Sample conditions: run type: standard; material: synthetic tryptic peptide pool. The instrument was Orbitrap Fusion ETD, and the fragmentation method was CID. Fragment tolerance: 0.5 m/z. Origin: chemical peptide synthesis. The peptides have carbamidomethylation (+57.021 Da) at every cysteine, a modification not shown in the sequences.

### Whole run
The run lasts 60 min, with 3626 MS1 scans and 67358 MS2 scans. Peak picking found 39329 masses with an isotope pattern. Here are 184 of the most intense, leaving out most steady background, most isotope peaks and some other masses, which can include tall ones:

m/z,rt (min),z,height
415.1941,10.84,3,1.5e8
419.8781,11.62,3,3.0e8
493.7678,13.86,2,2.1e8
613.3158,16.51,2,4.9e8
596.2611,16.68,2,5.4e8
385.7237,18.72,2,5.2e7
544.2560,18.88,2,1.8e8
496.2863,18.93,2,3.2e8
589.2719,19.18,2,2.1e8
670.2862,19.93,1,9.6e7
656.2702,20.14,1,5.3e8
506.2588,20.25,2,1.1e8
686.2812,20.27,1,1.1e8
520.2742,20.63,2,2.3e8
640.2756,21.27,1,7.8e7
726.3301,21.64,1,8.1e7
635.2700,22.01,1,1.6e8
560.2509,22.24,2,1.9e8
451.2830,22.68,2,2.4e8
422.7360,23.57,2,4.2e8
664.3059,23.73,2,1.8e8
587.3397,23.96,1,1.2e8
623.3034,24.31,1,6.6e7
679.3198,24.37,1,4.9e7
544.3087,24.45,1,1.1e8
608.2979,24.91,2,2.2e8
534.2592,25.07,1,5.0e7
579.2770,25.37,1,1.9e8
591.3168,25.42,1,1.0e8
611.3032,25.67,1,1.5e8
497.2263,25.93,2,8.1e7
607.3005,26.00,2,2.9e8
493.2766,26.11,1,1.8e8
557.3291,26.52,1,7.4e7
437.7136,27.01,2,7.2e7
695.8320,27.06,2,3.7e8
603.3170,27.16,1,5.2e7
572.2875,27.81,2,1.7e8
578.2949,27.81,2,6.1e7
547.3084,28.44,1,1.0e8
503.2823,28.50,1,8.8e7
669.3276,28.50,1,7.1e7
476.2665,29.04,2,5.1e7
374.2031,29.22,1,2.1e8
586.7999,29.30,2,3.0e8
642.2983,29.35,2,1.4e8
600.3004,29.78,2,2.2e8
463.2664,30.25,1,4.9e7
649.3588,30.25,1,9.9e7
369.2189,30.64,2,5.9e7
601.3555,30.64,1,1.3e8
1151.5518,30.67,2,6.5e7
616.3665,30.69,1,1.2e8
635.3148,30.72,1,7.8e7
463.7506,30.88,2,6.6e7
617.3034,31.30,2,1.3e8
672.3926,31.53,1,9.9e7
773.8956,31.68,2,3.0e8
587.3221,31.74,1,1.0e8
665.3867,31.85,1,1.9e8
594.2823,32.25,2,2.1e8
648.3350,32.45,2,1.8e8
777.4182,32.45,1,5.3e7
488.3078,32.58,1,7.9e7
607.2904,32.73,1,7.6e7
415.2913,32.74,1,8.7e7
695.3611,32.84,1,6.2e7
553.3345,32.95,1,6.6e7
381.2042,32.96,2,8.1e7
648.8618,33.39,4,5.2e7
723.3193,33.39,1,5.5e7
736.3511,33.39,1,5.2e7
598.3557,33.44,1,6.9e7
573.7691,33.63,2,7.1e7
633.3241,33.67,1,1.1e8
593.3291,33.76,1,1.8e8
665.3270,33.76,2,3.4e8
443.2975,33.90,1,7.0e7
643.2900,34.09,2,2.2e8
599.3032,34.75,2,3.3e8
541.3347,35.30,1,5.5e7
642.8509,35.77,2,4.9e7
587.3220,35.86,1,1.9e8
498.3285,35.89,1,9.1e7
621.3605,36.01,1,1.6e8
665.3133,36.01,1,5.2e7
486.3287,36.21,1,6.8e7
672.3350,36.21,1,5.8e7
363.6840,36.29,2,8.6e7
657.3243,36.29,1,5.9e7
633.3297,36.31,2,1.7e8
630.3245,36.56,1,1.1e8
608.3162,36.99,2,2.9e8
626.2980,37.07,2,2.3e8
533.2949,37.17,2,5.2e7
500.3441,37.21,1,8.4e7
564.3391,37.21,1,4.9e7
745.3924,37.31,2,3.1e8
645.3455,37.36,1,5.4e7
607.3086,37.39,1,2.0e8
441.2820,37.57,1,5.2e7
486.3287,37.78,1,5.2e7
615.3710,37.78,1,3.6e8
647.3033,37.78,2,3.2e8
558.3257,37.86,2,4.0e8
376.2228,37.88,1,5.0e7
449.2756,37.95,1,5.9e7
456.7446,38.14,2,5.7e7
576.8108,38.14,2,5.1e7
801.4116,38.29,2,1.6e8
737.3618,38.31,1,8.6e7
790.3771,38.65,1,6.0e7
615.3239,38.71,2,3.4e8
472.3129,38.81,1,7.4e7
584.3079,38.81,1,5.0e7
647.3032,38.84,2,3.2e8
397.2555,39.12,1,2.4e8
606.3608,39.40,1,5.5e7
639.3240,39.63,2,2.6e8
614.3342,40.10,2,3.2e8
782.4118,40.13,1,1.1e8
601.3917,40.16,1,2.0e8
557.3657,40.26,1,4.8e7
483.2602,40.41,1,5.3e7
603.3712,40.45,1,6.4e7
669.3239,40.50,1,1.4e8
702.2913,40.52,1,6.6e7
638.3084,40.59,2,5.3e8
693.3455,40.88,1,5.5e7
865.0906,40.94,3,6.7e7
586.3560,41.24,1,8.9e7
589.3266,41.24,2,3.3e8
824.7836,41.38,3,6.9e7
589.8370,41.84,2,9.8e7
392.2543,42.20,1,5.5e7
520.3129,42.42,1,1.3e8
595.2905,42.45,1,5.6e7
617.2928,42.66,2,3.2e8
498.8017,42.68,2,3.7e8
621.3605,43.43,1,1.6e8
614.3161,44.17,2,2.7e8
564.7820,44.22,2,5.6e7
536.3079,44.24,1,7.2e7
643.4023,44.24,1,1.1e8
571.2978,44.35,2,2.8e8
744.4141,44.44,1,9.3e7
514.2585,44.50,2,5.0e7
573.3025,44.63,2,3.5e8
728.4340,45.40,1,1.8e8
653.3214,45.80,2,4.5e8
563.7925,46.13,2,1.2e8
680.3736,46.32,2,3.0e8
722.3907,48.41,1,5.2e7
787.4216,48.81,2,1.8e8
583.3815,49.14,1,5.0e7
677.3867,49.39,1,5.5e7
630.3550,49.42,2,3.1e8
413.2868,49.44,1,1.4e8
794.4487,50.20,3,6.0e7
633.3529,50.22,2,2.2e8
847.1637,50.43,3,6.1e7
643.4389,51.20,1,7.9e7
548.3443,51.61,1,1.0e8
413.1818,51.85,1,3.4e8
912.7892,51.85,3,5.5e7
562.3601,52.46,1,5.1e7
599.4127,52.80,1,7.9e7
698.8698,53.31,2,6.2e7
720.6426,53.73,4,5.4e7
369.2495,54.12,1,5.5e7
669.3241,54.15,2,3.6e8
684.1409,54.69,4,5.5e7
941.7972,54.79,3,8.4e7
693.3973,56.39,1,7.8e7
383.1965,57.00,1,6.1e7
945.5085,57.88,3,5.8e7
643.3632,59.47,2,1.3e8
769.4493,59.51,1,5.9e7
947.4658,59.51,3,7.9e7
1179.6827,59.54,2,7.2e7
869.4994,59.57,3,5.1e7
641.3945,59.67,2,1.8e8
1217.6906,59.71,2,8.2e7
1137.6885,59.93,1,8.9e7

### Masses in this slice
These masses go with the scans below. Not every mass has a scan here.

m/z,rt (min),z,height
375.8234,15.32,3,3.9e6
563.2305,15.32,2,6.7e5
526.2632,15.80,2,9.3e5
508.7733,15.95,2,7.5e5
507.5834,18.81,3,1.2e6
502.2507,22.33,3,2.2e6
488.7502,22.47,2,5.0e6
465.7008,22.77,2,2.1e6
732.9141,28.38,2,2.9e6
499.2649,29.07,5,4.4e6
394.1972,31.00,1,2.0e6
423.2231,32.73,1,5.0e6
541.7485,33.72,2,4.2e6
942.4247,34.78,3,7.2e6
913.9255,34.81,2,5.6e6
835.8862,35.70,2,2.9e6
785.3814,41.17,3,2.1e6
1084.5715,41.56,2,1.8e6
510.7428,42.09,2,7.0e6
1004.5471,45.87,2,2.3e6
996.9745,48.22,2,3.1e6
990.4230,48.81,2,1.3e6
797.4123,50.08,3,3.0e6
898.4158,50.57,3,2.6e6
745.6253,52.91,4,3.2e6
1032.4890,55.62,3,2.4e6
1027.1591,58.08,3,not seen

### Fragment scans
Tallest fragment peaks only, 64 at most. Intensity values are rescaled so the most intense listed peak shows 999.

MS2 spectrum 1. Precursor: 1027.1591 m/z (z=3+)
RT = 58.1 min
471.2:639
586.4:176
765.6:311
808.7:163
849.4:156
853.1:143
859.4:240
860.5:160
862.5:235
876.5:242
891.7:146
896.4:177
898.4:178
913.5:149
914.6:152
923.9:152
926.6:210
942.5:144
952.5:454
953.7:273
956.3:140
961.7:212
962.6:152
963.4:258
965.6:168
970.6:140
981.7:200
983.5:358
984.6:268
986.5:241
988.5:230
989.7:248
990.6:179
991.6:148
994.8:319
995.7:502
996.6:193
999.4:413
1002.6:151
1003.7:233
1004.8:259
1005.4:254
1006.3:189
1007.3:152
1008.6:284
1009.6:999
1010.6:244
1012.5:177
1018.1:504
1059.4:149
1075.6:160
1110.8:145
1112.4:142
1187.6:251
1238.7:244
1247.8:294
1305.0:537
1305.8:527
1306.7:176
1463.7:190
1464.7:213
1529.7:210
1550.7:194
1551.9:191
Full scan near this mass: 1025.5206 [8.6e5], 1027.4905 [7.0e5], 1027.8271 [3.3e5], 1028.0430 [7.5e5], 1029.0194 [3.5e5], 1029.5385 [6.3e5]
Match: MGLLAFRDVALEFSPEEWECLDPAQR
Confidence: strong
Identified fragments:
471.2,y_4
586.4,y_5
765.6,y_12++
808.7,y_13++
859.4,y_7
860.5,y_7 iso1
876.5,a_8
983.5,y_25+++
986.5,b_9-NH3
988.5,y_8
1003.7,y_16++ or b_9
1187.6,b_11
1238.7,b_21-H2O++
1247.8,b_21++
1305.0,b_22++
1463.7,b_13
1464.7,b_13 iso1
1529.7,y_12
1550.7,b_14
1551.9,b_14 iso1

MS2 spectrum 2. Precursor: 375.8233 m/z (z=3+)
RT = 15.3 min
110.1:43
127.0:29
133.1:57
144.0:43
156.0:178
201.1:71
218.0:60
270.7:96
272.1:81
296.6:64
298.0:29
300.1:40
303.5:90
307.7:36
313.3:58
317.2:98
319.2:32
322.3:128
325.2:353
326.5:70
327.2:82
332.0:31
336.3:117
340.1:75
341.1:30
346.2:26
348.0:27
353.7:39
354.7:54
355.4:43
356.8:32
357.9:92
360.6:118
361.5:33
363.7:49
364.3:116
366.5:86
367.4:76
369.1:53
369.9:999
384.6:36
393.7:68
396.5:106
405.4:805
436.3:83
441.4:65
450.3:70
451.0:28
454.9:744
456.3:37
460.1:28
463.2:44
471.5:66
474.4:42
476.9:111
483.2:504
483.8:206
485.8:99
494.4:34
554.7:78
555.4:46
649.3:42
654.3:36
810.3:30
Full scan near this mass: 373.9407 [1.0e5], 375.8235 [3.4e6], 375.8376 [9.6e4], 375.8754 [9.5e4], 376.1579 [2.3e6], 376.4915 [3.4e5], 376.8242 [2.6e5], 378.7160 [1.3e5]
Match: CGVCGHDLAH
Confidence: very strong
Identified fragments:
110.1,Imm-H
156.0,y_1
218.0,b_2
270.7,y_7+++
296.6,y_5++
303.5,y_8+++
317.2,b_3
325.2,y_6++
327.2,b_6-H2O++
336.3,b_6++
340.1,y_3
369.9,precursor-H2O+++
393.7,b_7++
405.4,y_7++
450.3,b_8++
454.9,y_8++
476.9,b_4 or b_9-H2O++
483.2,y_9++
485.8,b_9++
649.3,y_6

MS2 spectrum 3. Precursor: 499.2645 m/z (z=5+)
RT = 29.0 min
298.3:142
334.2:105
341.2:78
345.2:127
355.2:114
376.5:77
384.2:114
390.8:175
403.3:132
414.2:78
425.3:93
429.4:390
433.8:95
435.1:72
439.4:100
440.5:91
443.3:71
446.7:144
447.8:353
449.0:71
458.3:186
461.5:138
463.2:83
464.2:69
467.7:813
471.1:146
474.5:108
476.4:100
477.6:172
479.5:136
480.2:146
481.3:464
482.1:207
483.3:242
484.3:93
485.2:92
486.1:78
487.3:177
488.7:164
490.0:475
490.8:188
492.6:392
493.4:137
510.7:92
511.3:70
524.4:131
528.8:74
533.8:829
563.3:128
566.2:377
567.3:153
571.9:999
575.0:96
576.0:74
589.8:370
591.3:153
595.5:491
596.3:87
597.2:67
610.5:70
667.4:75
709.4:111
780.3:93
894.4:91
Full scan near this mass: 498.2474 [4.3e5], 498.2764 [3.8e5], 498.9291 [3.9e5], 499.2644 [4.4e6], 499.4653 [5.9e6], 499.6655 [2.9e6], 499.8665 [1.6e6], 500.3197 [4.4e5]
Match: LIHAGGCANVVDHQGASPLHLAVR
Confidence: very strong
Identified fragments:
345.2,y_3
390.8,b_8++
429.4,y_12+++
447.8,b_9++
458.3,y_4
467.7,y_13+++
474.5,b_5-H2O
492.6,b_5
533.8,y_15+++
571.9,y_16+++
575.0,y_11++
595.5,y_5
709.4,b_7
780.3,b_8
894.4,b_9

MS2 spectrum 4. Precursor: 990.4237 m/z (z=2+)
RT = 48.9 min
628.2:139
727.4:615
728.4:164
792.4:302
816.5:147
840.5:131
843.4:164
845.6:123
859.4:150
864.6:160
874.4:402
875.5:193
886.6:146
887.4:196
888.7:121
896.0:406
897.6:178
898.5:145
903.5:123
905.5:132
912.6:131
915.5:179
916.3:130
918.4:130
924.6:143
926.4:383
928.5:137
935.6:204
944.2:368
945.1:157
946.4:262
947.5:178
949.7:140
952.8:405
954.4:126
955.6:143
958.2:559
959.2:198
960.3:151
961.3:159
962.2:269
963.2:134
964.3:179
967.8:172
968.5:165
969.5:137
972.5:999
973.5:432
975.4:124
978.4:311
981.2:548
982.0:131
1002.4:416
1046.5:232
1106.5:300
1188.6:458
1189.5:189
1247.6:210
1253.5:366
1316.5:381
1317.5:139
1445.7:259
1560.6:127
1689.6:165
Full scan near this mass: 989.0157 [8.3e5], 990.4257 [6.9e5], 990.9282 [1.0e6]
Match: DIHDFVFQWQEDETNG
Confidence: very strong
Identified fragments:
628.2,b_5
727.4,b_6
728.4,b_6 iso1
792.4,y_7
845.6,b_13++
874.4,b_7
875.5,b_7 iso1
896.0,b_14++
952.8,b_15++
978.4,y_8
981.2,precursor-H2O++
1002.4,b_8
1106.5,y_9
1188.6,b_9
1189.5,b_9 iso1
1253.5,y_10
1316.5,b_10
1317.5,b_10 iso1
1445.7,b_11
1560.6,b_12
1689.6,b_13

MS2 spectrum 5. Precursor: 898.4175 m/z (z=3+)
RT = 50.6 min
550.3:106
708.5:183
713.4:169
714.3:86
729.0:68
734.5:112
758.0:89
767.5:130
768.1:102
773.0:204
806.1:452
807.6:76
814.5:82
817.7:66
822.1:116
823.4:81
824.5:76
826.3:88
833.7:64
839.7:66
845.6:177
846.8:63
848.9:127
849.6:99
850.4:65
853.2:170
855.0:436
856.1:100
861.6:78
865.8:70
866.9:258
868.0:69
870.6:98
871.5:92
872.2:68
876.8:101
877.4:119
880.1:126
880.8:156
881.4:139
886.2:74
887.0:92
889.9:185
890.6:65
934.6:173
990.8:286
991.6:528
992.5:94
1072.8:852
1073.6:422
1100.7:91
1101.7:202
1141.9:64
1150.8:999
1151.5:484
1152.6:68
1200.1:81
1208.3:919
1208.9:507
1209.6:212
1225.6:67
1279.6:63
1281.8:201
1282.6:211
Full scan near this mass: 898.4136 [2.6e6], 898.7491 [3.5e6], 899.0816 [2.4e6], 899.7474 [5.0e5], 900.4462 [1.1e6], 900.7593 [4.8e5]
Match: THVRTQNSENTFECYLYGVDFL
Confidence: strong
Identified fragments:
550.3,y_5
708.5,b_12++
713.4,y_6
714.3,y_6 iso1
767.5,b_19+++
773.0,b_13++
806.1,b_20+++
826.3,y_7
853.2,b_14++
855.0,b_21+++
934.6,b_15++
990.8,b_16++
1072.8,b_17++
1150.8,b_19++
1208.3,b_20++
1281.8,b_21++

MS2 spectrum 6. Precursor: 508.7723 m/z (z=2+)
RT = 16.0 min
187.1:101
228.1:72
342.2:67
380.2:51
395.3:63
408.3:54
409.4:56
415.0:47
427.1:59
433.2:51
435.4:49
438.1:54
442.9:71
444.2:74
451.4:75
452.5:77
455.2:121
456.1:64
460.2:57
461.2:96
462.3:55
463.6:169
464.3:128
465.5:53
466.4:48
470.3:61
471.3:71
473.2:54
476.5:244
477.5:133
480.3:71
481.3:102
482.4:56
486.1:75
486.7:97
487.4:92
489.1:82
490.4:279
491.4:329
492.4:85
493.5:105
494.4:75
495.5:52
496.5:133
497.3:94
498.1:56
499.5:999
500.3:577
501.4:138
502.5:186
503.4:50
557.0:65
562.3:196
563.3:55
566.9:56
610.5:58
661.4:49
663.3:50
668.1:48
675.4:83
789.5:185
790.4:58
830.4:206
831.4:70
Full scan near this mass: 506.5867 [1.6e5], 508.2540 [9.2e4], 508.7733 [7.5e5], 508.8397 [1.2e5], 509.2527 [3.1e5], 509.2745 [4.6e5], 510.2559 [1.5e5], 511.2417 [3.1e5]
Match: LNNLTAENK
Confidence: very strong
Identified fragments:
228.1,b_2
342.2,b_3
395.3,y_7++
455.2,b_4
461.2,y_4
499.5,precursor-H2O++
562.3,y_5
563.3,y_5 iso1
675.4,y_6
789.5,y_7
790.4,y_7 iso1

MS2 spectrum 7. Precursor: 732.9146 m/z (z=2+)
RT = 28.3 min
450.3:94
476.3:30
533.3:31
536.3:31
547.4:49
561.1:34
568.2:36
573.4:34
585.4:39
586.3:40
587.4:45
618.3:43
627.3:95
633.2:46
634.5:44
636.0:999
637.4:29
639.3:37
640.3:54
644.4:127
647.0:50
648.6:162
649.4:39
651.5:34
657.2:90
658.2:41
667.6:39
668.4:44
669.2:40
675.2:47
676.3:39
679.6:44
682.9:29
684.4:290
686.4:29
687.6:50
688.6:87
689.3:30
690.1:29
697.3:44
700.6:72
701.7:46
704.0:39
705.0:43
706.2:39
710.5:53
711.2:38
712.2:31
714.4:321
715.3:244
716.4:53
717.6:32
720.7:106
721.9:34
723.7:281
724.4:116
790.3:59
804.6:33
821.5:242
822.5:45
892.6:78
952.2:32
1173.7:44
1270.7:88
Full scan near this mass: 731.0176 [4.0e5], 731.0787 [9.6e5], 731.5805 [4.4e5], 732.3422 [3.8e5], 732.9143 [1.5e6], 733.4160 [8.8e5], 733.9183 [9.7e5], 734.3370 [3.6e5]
Match: PPPPLAAPPPPGASAK
Confidence: strong
Identified fragments:
573.4,b_6
587.4,y_13++
627.3,y_7
636.0,y_14++
644.4,b_7
684.4,y_15++
821.5,y_9
822.5,y_9 iso1
892.6,y_10
1173.7,y_13
1270.7,y_14

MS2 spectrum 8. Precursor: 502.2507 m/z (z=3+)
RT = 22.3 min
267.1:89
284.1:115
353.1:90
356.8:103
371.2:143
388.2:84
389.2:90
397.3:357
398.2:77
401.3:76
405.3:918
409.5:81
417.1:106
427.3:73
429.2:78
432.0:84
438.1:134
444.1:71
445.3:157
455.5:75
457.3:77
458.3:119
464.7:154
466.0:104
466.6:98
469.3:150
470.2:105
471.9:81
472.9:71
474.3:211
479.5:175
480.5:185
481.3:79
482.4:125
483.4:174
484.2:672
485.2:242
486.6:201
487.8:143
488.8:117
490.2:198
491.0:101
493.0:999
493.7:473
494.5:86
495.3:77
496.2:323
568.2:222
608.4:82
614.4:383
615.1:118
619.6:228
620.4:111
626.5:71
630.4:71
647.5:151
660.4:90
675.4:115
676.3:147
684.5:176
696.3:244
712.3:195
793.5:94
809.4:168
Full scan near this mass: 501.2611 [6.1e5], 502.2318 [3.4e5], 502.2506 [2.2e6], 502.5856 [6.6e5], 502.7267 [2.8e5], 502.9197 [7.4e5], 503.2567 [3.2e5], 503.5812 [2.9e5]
Match: HEMVAKPPVICSH
Confidence: very strong
Identified fragments:
267.1,b_2
356.8,y_6++
397.3,b_7++
405.3,y_7++
469.3,y_8++
568.2,b_5
615.1,y_5
675.4,b_12++ or y_12-H2O++
684.5,y_12++
696.3,b_6
712.3,y_6
793.5,b_7
809.4,y_7

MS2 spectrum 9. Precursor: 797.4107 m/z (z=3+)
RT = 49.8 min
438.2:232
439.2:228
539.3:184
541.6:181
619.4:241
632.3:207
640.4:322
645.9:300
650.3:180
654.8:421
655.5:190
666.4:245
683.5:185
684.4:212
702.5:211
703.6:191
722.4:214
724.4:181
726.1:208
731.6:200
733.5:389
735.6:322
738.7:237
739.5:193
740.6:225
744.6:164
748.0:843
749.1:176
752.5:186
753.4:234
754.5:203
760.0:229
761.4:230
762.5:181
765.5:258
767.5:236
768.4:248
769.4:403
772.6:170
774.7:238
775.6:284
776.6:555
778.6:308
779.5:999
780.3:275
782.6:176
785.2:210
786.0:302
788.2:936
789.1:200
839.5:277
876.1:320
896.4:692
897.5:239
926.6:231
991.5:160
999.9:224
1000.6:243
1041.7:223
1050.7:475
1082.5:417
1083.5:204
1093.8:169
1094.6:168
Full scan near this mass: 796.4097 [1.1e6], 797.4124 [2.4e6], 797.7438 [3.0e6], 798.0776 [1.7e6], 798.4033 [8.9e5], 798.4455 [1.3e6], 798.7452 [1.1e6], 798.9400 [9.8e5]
Match: APHITATPTSFLAWGAQTFTSGK
Confidence: very strong
Identified fragments:
539.3,y_5
619.4,b_12++
640.4,y_6
654.8,b_13++
748.0,b_14++
768.4,y_7
776.6,b_15++
839.5,y_8
876.1,b_17++
896.4,y_9
897.5,y_9 iso1
926.6,b_18++
1050.7,b_20++
1082.5,y_10
1083.5,y_10 iso1

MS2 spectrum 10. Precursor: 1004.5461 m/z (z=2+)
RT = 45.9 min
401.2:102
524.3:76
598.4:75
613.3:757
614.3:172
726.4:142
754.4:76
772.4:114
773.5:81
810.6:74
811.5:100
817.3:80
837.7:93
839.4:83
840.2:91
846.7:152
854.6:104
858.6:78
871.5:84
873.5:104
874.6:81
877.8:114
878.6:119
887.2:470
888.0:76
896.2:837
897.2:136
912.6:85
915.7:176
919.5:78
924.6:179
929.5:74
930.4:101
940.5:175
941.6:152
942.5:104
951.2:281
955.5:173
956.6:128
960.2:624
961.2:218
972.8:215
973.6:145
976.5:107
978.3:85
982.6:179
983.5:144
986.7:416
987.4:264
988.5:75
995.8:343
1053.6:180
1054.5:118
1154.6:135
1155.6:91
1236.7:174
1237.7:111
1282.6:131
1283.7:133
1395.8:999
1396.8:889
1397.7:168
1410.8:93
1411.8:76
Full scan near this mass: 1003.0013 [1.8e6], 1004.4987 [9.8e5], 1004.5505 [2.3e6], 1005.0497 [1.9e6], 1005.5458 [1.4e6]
Match: HFVTISSPLATQIPQAVGAA
Confidence: very strong
Identified fragments:
598.4,b_5
613.3,y_7
614.3,y_7 iso1
726.4,y_8
754.4,b_7-H2O
772.4,b_7
854.6,y_9
896.2,b_17++
924.6,b_18++
955.5,y_10
956.6,y_10 iso1
960.2,b_19++
982.6,b_9
983.5,b_9 iso1
995.8,precursor-H2O++
1053.6,b_10
1054.5,b_10 iso1
1154.6,b_11
1155.6,b_11 iso1
1236.7,y_13
1237.7,y_13 iso1
1282.6,b_12
1395.8,b_13
1396.8,b_13 iso1
1410.8,y_15
1411.8,y_15 iso1

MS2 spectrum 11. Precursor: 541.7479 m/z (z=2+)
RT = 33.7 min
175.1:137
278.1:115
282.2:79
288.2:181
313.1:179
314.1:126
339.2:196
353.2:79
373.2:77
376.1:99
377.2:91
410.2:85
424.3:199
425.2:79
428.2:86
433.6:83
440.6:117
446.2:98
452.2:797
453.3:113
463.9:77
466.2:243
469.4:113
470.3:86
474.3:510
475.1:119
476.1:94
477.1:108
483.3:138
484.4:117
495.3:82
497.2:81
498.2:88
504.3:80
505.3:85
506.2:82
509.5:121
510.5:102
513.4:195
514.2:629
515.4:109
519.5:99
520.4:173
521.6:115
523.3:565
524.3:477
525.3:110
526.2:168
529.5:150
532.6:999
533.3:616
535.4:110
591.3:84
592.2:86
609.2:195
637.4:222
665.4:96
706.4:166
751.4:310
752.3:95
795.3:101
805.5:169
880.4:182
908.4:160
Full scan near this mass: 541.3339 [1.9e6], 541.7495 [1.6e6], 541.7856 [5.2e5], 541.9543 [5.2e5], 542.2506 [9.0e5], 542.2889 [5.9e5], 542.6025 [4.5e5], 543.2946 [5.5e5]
Match: DSENYWLR
Confidence: very strong
Identified fragments:
175.1,y_1
288.2,y_2
376.1,y_5++
428.2,b_4-H2O
446.2,b_4
474.3,y_3
475.1,y_3 iso1
532.6,precursor-H2O++
591.3,b_5-H2O
592.2,b_5-NH3
609.2,b_5
637.4,y_4
751.4,y_5
752.3,y_5 iso1
795.3,b_6
880.4,y_6
908.4,b_7

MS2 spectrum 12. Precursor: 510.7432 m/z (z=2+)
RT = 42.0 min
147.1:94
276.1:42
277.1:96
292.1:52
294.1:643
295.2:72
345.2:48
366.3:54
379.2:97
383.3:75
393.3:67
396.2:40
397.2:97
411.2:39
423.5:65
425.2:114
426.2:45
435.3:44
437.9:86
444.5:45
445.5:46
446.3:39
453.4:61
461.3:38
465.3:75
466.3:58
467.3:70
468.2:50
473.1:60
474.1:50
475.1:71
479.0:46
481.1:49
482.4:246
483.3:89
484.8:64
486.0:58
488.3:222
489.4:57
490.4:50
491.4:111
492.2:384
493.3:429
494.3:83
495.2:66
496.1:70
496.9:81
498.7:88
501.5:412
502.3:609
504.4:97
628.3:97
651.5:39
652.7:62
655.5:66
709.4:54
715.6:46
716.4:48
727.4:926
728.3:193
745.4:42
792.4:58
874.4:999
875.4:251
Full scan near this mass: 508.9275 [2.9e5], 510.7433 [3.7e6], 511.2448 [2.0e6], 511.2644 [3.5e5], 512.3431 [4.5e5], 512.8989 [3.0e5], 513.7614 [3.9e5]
Relative to scan 4, this peptide measures about 959.36 Da lighter. The peaks in common include that scan's b_5, b_6 and b_7. Moved by the same mass: scan 4's y_9 to 147.1 (y_1 here), y_10 to 294.1 (y_2 here).
Match: DIHDFVFQ
Confidence: very strong
Identified fragments:
147.1,y_1
276.1,y_2-H2O
277.1,y_2-NH3
294.1,y_2
366.3,b_3
393.3,y_3
397.2,y_6++
437.9,b_7++
501.5,precursor-H2O++
628.3,b_5
727.4,b_6
728.3,b_6 iso1
792.4,y_6
874.4,b_7
875.4,b_7 iso1

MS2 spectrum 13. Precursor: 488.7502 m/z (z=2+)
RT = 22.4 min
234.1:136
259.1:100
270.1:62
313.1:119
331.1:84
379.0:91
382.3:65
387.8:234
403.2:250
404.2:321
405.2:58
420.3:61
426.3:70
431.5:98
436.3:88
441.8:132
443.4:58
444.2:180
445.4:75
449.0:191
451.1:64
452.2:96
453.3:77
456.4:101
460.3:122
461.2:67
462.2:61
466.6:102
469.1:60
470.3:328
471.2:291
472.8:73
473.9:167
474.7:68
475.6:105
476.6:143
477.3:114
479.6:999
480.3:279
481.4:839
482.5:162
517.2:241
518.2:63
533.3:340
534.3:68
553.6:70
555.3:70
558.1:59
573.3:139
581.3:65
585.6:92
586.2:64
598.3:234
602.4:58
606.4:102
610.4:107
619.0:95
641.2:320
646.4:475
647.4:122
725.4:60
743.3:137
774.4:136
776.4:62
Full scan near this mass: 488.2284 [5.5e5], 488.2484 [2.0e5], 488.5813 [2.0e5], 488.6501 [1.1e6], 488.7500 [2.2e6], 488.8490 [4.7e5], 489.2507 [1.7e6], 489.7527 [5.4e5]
Match: DSQLEGLSK
Confidence: very strong
Identified fragments:
234.1,y_2
313.1,b_3-H2O
331.1,b_3
387.8,y_7++
404.2,y_4
405.2,y_4 iso1
426.3,b_4-H2O
431.5,y_8++
444.2,b_4
445.4,b_4 iso1
479.6,precursor-H2O++
533.3,y_5
534.3,y_5 iso1
555.3,b_5-H2O
573.3,b_5
646.4,y_6
647.4,y_6 iso1
725.4,b_7-H2O
743.3,b_7
774.4,y_7

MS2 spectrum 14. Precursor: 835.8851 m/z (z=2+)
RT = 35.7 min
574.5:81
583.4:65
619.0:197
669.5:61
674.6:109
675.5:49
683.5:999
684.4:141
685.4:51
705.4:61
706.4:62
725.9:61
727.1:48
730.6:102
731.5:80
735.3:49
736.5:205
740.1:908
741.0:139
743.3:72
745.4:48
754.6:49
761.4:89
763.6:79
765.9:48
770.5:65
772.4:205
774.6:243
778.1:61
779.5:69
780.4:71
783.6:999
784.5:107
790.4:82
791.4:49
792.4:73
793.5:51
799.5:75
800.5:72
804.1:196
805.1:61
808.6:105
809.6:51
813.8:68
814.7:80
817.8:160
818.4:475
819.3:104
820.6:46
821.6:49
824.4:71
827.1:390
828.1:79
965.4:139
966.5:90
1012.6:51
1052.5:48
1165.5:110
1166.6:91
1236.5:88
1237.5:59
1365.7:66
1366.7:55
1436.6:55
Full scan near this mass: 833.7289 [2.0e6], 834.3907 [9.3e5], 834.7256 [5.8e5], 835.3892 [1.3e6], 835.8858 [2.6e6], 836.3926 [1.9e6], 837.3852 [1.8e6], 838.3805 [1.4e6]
Match: HPSHDYDISLAELSS
Confidence: very strong
Identified fragments:
574.5,b_5 or b_10-H2O++
619.0,b_11++ or y_6
683.5,b_12++
706.4,y_7
740.1,b_13++
783.6,b_14++
827.1,precursor-H2O++
965.4,b_8
966.5,b_8 iso1
1052.5,b_9
1165.5,b_10
1166.6,b_10 iso1
1236.5,b_11
1237.5,b_11 iso1
1365.7,b_12
1366.7,b_12 iso1
1436.6,y_13

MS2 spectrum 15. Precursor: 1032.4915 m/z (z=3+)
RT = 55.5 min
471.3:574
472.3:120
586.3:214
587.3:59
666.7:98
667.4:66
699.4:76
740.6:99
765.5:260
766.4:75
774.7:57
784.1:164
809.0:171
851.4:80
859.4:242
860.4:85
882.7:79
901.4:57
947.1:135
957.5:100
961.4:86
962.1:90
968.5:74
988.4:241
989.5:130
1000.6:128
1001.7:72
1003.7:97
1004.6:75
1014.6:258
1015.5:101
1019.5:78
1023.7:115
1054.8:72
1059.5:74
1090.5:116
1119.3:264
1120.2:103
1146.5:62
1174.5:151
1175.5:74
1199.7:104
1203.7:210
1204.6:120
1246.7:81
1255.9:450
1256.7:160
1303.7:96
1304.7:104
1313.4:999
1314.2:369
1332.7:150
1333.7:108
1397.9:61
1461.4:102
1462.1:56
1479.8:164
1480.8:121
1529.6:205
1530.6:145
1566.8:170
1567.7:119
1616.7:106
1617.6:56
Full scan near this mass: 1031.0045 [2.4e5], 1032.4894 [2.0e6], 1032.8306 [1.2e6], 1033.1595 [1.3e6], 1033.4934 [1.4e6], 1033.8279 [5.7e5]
Compared with scan 1, the neutral mass is about 16.00 Da heavier. Recurring here: that scan's y_4, y_5, y_7, y_8, y_12, y_12++ and y_13++. Shifted by that mass, divided by the ion's charge: scan 1's b_11 to 1203.7, b_13 to 1479.8, b_14 to 1566.8, b_21++ to 1255.9, b_22++ to 1313.4.
Match: M(ox)GLLAFRDVALEFSPEEWECLDPAQR
Confidence: very strong
Identified fragments:
471.3,y_4
472.3,y_4 iso1
586.3,y_5
587.3,y_5 iso1
699.4,y_6
740.6,b_13++
765.5,y_12++
784.1,b_14++
809.0,y_13++
859.4,y_7
860.4,y_7 iso1
882.7,y_14++
947.1,y_15++
961.4,b_17++
988.4,y_8
989.5,y_8 iso1
1003.7,y_16++
1019.5,b_9
1054.8,b_18++
1090.5,b_10
1119.3,b_19++
1146.5,y_19++
1174.5,y_9
1175.5,y_9 iso1
1203.7,b_11
1204.6,b_11 iso1
1246.7,b_21-H2O++
1255.9,b_21++
1303.7,y_10
1313.4,b_22++
1332.7,b_12
1333.7,b_12 iso1
1461.4,b_25++
1479.8,b_13
1480.8,b_13 iso1
1529.6,y_12
1530.6,y_12 iso1
1566.8,b_14
1567.7,b_14 iso1
1616.7,y_13
1617.6,y_13 iso1

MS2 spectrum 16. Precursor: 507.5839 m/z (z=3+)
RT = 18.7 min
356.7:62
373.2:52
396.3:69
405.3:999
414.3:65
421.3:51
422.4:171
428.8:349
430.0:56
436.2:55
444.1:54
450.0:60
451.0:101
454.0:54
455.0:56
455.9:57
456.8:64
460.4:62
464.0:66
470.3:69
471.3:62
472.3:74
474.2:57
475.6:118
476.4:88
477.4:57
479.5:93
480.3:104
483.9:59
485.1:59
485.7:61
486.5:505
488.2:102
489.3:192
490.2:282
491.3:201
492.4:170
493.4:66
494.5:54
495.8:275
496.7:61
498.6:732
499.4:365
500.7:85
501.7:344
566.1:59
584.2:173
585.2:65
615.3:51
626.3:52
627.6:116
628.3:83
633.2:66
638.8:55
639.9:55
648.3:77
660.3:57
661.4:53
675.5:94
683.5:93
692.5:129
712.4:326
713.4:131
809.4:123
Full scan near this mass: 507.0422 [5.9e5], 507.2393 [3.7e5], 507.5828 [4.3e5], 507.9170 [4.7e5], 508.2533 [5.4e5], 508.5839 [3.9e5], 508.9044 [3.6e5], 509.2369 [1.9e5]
Relative to scan 8, the neutral mass is about 16.00 Da heavier. Recurring here: that scan's y_5. Moved by the same mass, divided by the ion's charge: that scan's b_5 to 584.2, y_12++ to 692.5.
Match: HEM(ox)VAKPPVICSH
Confidence: very strong
Identified fragments:
405.3,y_7++ or b_7++
495.8,y_9-H2O++
501.7,precursor-H2O+++
584.2,b_5
585.2,b_5 iso1
615.3,y_5
683.5,b_12++ or y_12-H2O++
692.5,y_12++
712.4,y_6 or b_6
809.4,y_7 or b_7

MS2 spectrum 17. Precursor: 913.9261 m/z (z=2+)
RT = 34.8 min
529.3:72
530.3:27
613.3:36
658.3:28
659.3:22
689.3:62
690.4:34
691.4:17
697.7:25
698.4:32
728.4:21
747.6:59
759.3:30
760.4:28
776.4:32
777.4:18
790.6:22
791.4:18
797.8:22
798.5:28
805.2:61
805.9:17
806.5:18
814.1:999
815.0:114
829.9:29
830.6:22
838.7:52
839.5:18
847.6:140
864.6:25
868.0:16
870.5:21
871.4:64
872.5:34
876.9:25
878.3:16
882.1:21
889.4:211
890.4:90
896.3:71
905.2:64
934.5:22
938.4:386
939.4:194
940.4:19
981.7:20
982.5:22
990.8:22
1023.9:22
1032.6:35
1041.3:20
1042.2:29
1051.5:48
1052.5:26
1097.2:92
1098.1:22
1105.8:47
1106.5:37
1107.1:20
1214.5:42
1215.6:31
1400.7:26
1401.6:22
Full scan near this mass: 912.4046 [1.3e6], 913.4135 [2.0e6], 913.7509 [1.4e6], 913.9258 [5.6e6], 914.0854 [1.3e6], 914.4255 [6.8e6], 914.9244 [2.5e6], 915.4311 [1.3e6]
Match: VTPEGEYIPLDHQDVD
Confidence: very strong
Identified fragments:
728.4,y_6
776.4,b_7
777.4,b_7 iso1
814.1,y_14++
847.6,b_15++
871.4,b_8-H2O
872.5,b_8-H2O iso1
889.4,b_8
890.4,b_8 iso1
938.4,y_8
939.4,y_8 iso1
1051.5,y_9
1052.5,y_9 iso1
1400.7,y_12
1401.6,y_12 iso1

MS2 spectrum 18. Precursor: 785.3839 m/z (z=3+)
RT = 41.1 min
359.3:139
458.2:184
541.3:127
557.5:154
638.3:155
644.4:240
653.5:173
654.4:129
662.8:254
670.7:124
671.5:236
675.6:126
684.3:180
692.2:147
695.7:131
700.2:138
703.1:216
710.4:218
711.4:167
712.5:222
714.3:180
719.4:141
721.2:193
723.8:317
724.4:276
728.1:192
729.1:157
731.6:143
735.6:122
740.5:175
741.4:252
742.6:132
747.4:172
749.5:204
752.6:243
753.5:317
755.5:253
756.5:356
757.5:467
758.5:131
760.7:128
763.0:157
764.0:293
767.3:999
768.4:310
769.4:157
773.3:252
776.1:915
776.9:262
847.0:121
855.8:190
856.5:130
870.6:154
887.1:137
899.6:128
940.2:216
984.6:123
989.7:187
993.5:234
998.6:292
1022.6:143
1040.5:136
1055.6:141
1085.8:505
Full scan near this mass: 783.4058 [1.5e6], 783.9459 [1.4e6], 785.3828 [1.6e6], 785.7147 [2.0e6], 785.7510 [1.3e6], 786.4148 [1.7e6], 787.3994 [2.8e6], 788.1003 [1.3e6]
Match: unassigned

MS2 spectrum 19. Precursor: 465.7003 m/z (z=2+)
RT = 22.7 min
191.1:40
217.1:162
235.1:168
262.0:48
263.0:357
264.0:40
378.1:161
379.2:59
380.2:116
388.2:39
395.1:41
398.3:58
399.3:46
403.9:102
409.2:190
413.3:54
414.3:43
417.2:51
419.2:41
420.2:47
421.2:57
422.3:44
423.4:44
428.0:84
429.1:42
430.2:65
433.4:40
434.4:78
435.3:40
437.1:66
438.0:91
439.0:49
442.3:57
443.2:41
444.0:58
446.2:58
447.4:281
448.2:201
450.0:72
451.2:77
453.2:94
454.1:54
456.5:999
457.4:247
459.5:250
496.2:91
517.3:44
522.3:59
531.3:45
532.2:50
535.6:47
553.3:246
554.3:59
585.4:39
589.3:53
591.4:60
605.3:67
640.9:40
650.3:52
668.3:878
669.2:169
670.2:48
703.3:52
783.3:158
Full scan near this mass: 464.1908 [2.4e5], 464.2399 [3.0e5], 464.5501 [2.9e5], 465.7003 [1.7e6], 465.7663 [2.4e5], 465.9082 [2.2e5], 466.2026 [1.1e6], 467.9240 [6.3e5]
Match: FDDGSFSR
Confidence: very strong
Identified fragments:
235.1,a_2
263.0,b_2
378.1,b_3
379.2,b_3 iso1
409.2,y_3
417.2,b_4-H2O
456.5,precursor-H2O++
496.2,y_4
522.3,b_5
553.3,y_5
554.3,y_5 iso1
650.3,y_6-H2O
668.3,y_6
669.2,b_6
670.2,b_6 iso1
783.3,y_7

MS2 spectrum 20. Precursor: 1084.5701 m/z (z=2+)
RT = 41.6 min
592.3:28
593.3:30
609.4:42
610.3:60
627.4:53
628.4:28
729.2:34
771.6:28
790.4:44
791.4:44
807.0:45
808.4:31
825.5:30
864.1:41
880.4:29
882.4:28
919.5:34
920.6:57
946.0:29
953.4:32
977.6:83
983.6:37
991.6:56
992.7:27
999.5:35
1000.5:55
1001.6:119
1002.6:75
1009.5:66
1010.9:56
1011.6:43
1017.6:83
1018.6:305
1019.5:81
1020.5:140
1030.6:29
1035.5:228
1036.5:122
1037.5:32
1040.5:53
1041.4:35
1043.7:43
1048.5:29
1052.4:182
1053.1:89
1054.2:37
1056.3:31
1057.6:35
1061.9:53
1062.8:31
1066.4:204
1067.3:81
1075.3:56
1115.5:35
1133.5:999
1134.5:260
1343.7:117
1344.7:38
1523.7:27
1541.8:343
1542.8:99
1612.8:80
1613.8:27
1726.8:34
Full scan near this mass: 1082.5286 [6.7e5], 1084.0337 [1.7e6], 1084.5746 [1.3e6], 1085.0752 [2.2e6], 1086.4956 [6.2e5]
Match: TLNLNAPTPIPPPITSHAGQE
Confidence: very strong
Identified fragments:
609.4,b_6-H2O
627.4,b_6
729.2,y_7
807.0,y_16++
808.4,b_8-NH3
825.5,b_8
920.6,y_18++
977.6,y_19++
1017.6,b_10-H2O
1018.6,b_10-NH3
1019.5,b_10-NH3 iso1
1035.5,b_10
1036.5,y_10
1037.5,y_10 iso1
1133.5,y_11
1134.5,y_11 iso1
1343.7,y_13
1344.7,y_13 iso1
1523.7,y_15-H2O
1541.8,y_15
1542.8,y_15 iso1
1612.8,y_16
1613.8,y_16 iso1
1726.8,y_17

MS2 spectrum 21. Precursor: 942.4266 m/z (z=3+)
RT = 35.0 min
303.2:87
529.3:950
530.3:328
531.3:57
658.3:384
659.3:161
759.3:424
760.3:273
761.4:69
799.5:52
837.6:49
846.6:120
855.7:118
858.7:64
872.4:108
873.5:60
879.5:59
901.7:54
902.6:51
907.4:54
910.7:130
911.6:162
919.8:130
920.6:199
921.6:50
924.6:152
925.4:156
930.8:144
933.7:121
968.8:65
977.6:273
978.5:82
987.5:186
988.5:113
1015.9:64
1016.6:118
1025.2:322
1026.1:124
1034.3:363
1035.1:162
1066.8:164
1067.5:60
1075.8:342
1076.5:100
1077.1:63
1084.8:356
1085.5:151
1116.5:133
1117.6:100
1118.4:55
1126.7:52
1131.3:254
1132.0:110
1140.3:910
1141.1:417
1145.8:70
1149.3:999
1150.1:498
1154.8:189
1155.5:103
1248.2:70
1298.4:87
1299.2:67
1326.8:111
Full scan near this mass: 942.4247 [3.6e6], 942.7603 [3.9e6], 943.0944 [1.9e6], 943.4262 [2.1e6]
Match: TETSVGTYESHSTSELEDLTEPEQR
Confidence: strong
Identified fragments:
303.2,y_2
529.3,y_4
530.3,y_4 iso1
658.3,y_5
659.3,y_5 iso1
759.3,y_6
846.6,b_16-H2O++
855.7,b_16++
872.4,y_7
873.5,y_7 iso1
919.8,b_17++
977.6,b_18++
987.5,y_8
988.5,y_8 iso1
1025.2,b_19-H2O++
1034.3,b_19++
1075.8,y_18++
1084.8,b_20++
1116.5,y_9
1117.6,y_9 iso1
1140.3,b_21-H2O++
1149.3,b_21++
1154.8,y_20++
1298.4,y_23++

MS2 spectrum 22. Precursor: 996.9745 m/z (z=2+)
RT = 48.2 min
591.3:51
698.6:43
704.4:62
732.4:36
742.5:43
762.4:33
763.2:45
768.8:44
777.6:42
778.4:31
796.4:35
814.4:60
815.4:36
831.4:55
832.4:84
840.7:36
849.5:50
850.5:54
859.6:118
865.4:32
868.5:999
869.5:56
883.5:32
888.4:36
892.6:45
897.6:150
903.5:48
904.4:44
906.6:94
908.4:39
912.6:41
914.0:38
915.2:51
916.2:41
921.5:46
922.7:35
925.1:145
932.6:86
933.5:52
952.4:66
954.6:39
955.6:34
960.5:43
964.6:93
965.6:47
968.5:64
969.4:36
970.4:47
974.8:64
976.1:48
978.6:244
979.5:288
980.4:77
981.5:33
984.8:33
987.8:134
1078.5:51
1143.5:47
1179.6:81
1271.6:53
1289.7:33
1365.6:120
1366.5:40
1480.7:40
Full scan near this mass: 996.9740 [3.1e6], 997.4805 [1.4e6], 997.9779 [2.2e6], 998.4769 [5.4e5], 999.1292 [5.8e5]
Match: GSLPGTDWTVFQINHSAY
Confidence: very strong
Identified fragments:
591.3,y_5
704.4,y_6
796.4,b_8-H2O
832.4,y_7
859.6,y_15-H2O++
868.5,y_15++
897.6,b_9-H2O or b_17-H2O++
906.6,b_17++
925.1,y_16++
968.5,y_17++
979.5,y_8
980.4,y_8 iso1
987.8,precursor-H2O++
1078.5,y_9
1143.5,b_11-H2O
1179.6,y_10
1271.6,b_12-H2O
1289.7,b_12
1365.6,y_11
1366.5,y_11 iso1
1480.7,y_12

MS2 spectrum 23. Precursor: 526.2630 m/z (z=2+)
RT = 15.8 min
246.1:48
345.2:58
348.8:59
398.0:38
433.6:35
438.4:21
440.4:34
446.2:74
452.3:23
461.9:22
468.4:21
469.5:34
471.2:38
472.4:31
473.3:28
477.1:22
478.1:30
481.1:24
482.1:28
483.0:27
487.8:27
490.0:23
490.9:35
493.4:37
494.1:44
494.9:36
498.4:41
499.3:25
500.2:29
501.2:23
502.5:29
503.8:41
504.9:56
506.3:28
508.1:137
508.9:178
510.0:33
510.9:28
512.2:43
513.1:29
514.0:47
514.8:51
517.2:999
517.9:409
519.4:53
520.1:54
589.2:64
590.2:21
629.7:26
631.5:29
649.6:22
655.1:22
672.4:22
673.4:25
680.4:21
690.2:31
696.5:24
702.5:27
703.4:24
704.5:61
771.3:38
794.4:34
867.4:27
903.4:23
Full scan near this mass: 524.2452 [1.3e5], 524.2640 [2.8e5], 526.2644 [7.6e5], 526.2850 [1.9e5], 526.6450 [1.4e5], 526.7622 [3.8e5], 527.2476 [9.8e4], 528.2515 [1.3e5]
Match: QEYNATVAR
Confidence: very strong
Identified fragments:
246.1,y_2
345.2,y_3
446.2,y_4
500.2,y_5-NH3
589.2,b_5-NH3
590.2,b_5-NH3 iso1
690.2,b_6-NH3
794.4,y_7

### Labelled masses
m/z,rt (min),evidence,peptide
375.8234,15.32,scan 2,CGVCGHDLAH
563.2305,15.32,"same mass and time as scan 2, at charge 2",CGVCGHDLAH
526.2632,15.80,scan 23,QEYNATVAR
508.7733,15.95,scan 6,LNNLTAENK
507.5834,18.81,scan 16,HEM(ox)VAKPPVICSH
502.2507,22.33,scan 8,HEMVAKPPVICSH
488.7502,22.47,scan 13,DSQLEGLSK
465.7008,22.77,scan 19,FDDGSFSR
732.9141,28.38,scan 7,PPPPLAAPPPPGASAK
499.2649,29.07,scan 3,LIHAGGCANVVDHQGASPLHLAVR
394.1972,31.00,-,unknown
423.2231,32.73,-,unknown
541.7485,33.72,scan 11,DSENYWLR
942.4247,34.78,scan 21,TETSVGTYESHSTSELEDLTEPEQR
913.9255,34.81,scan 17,VTPEGEYIPLDHQDVD
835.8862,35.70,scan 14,HPSHDYDISLAELSS
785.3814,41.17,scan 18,unknown
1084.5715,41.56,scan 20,TLNLNAPTPIPPPITSHAGQE
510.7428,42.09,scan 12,DIHDFVFQ
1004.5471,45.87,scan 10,HFVTISSPLATQIPQAVGAA
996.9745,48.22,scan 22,GSLPGTDWTVFQINHSAY
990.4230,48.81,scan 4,DIHDFVFQWQEDETNG
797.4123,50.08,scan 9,APHITATPTSFLAWGAQTFTSGK
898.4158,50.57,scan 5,THVRTQNSENTFECYLYGVDFL
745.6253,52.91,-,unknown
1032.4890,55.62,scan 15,M(ox)GLLAFRDVALEFSPEEWECLDPAQR
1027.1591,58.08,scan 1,MGLLAFRDVALEFSPEEWECLDPAQR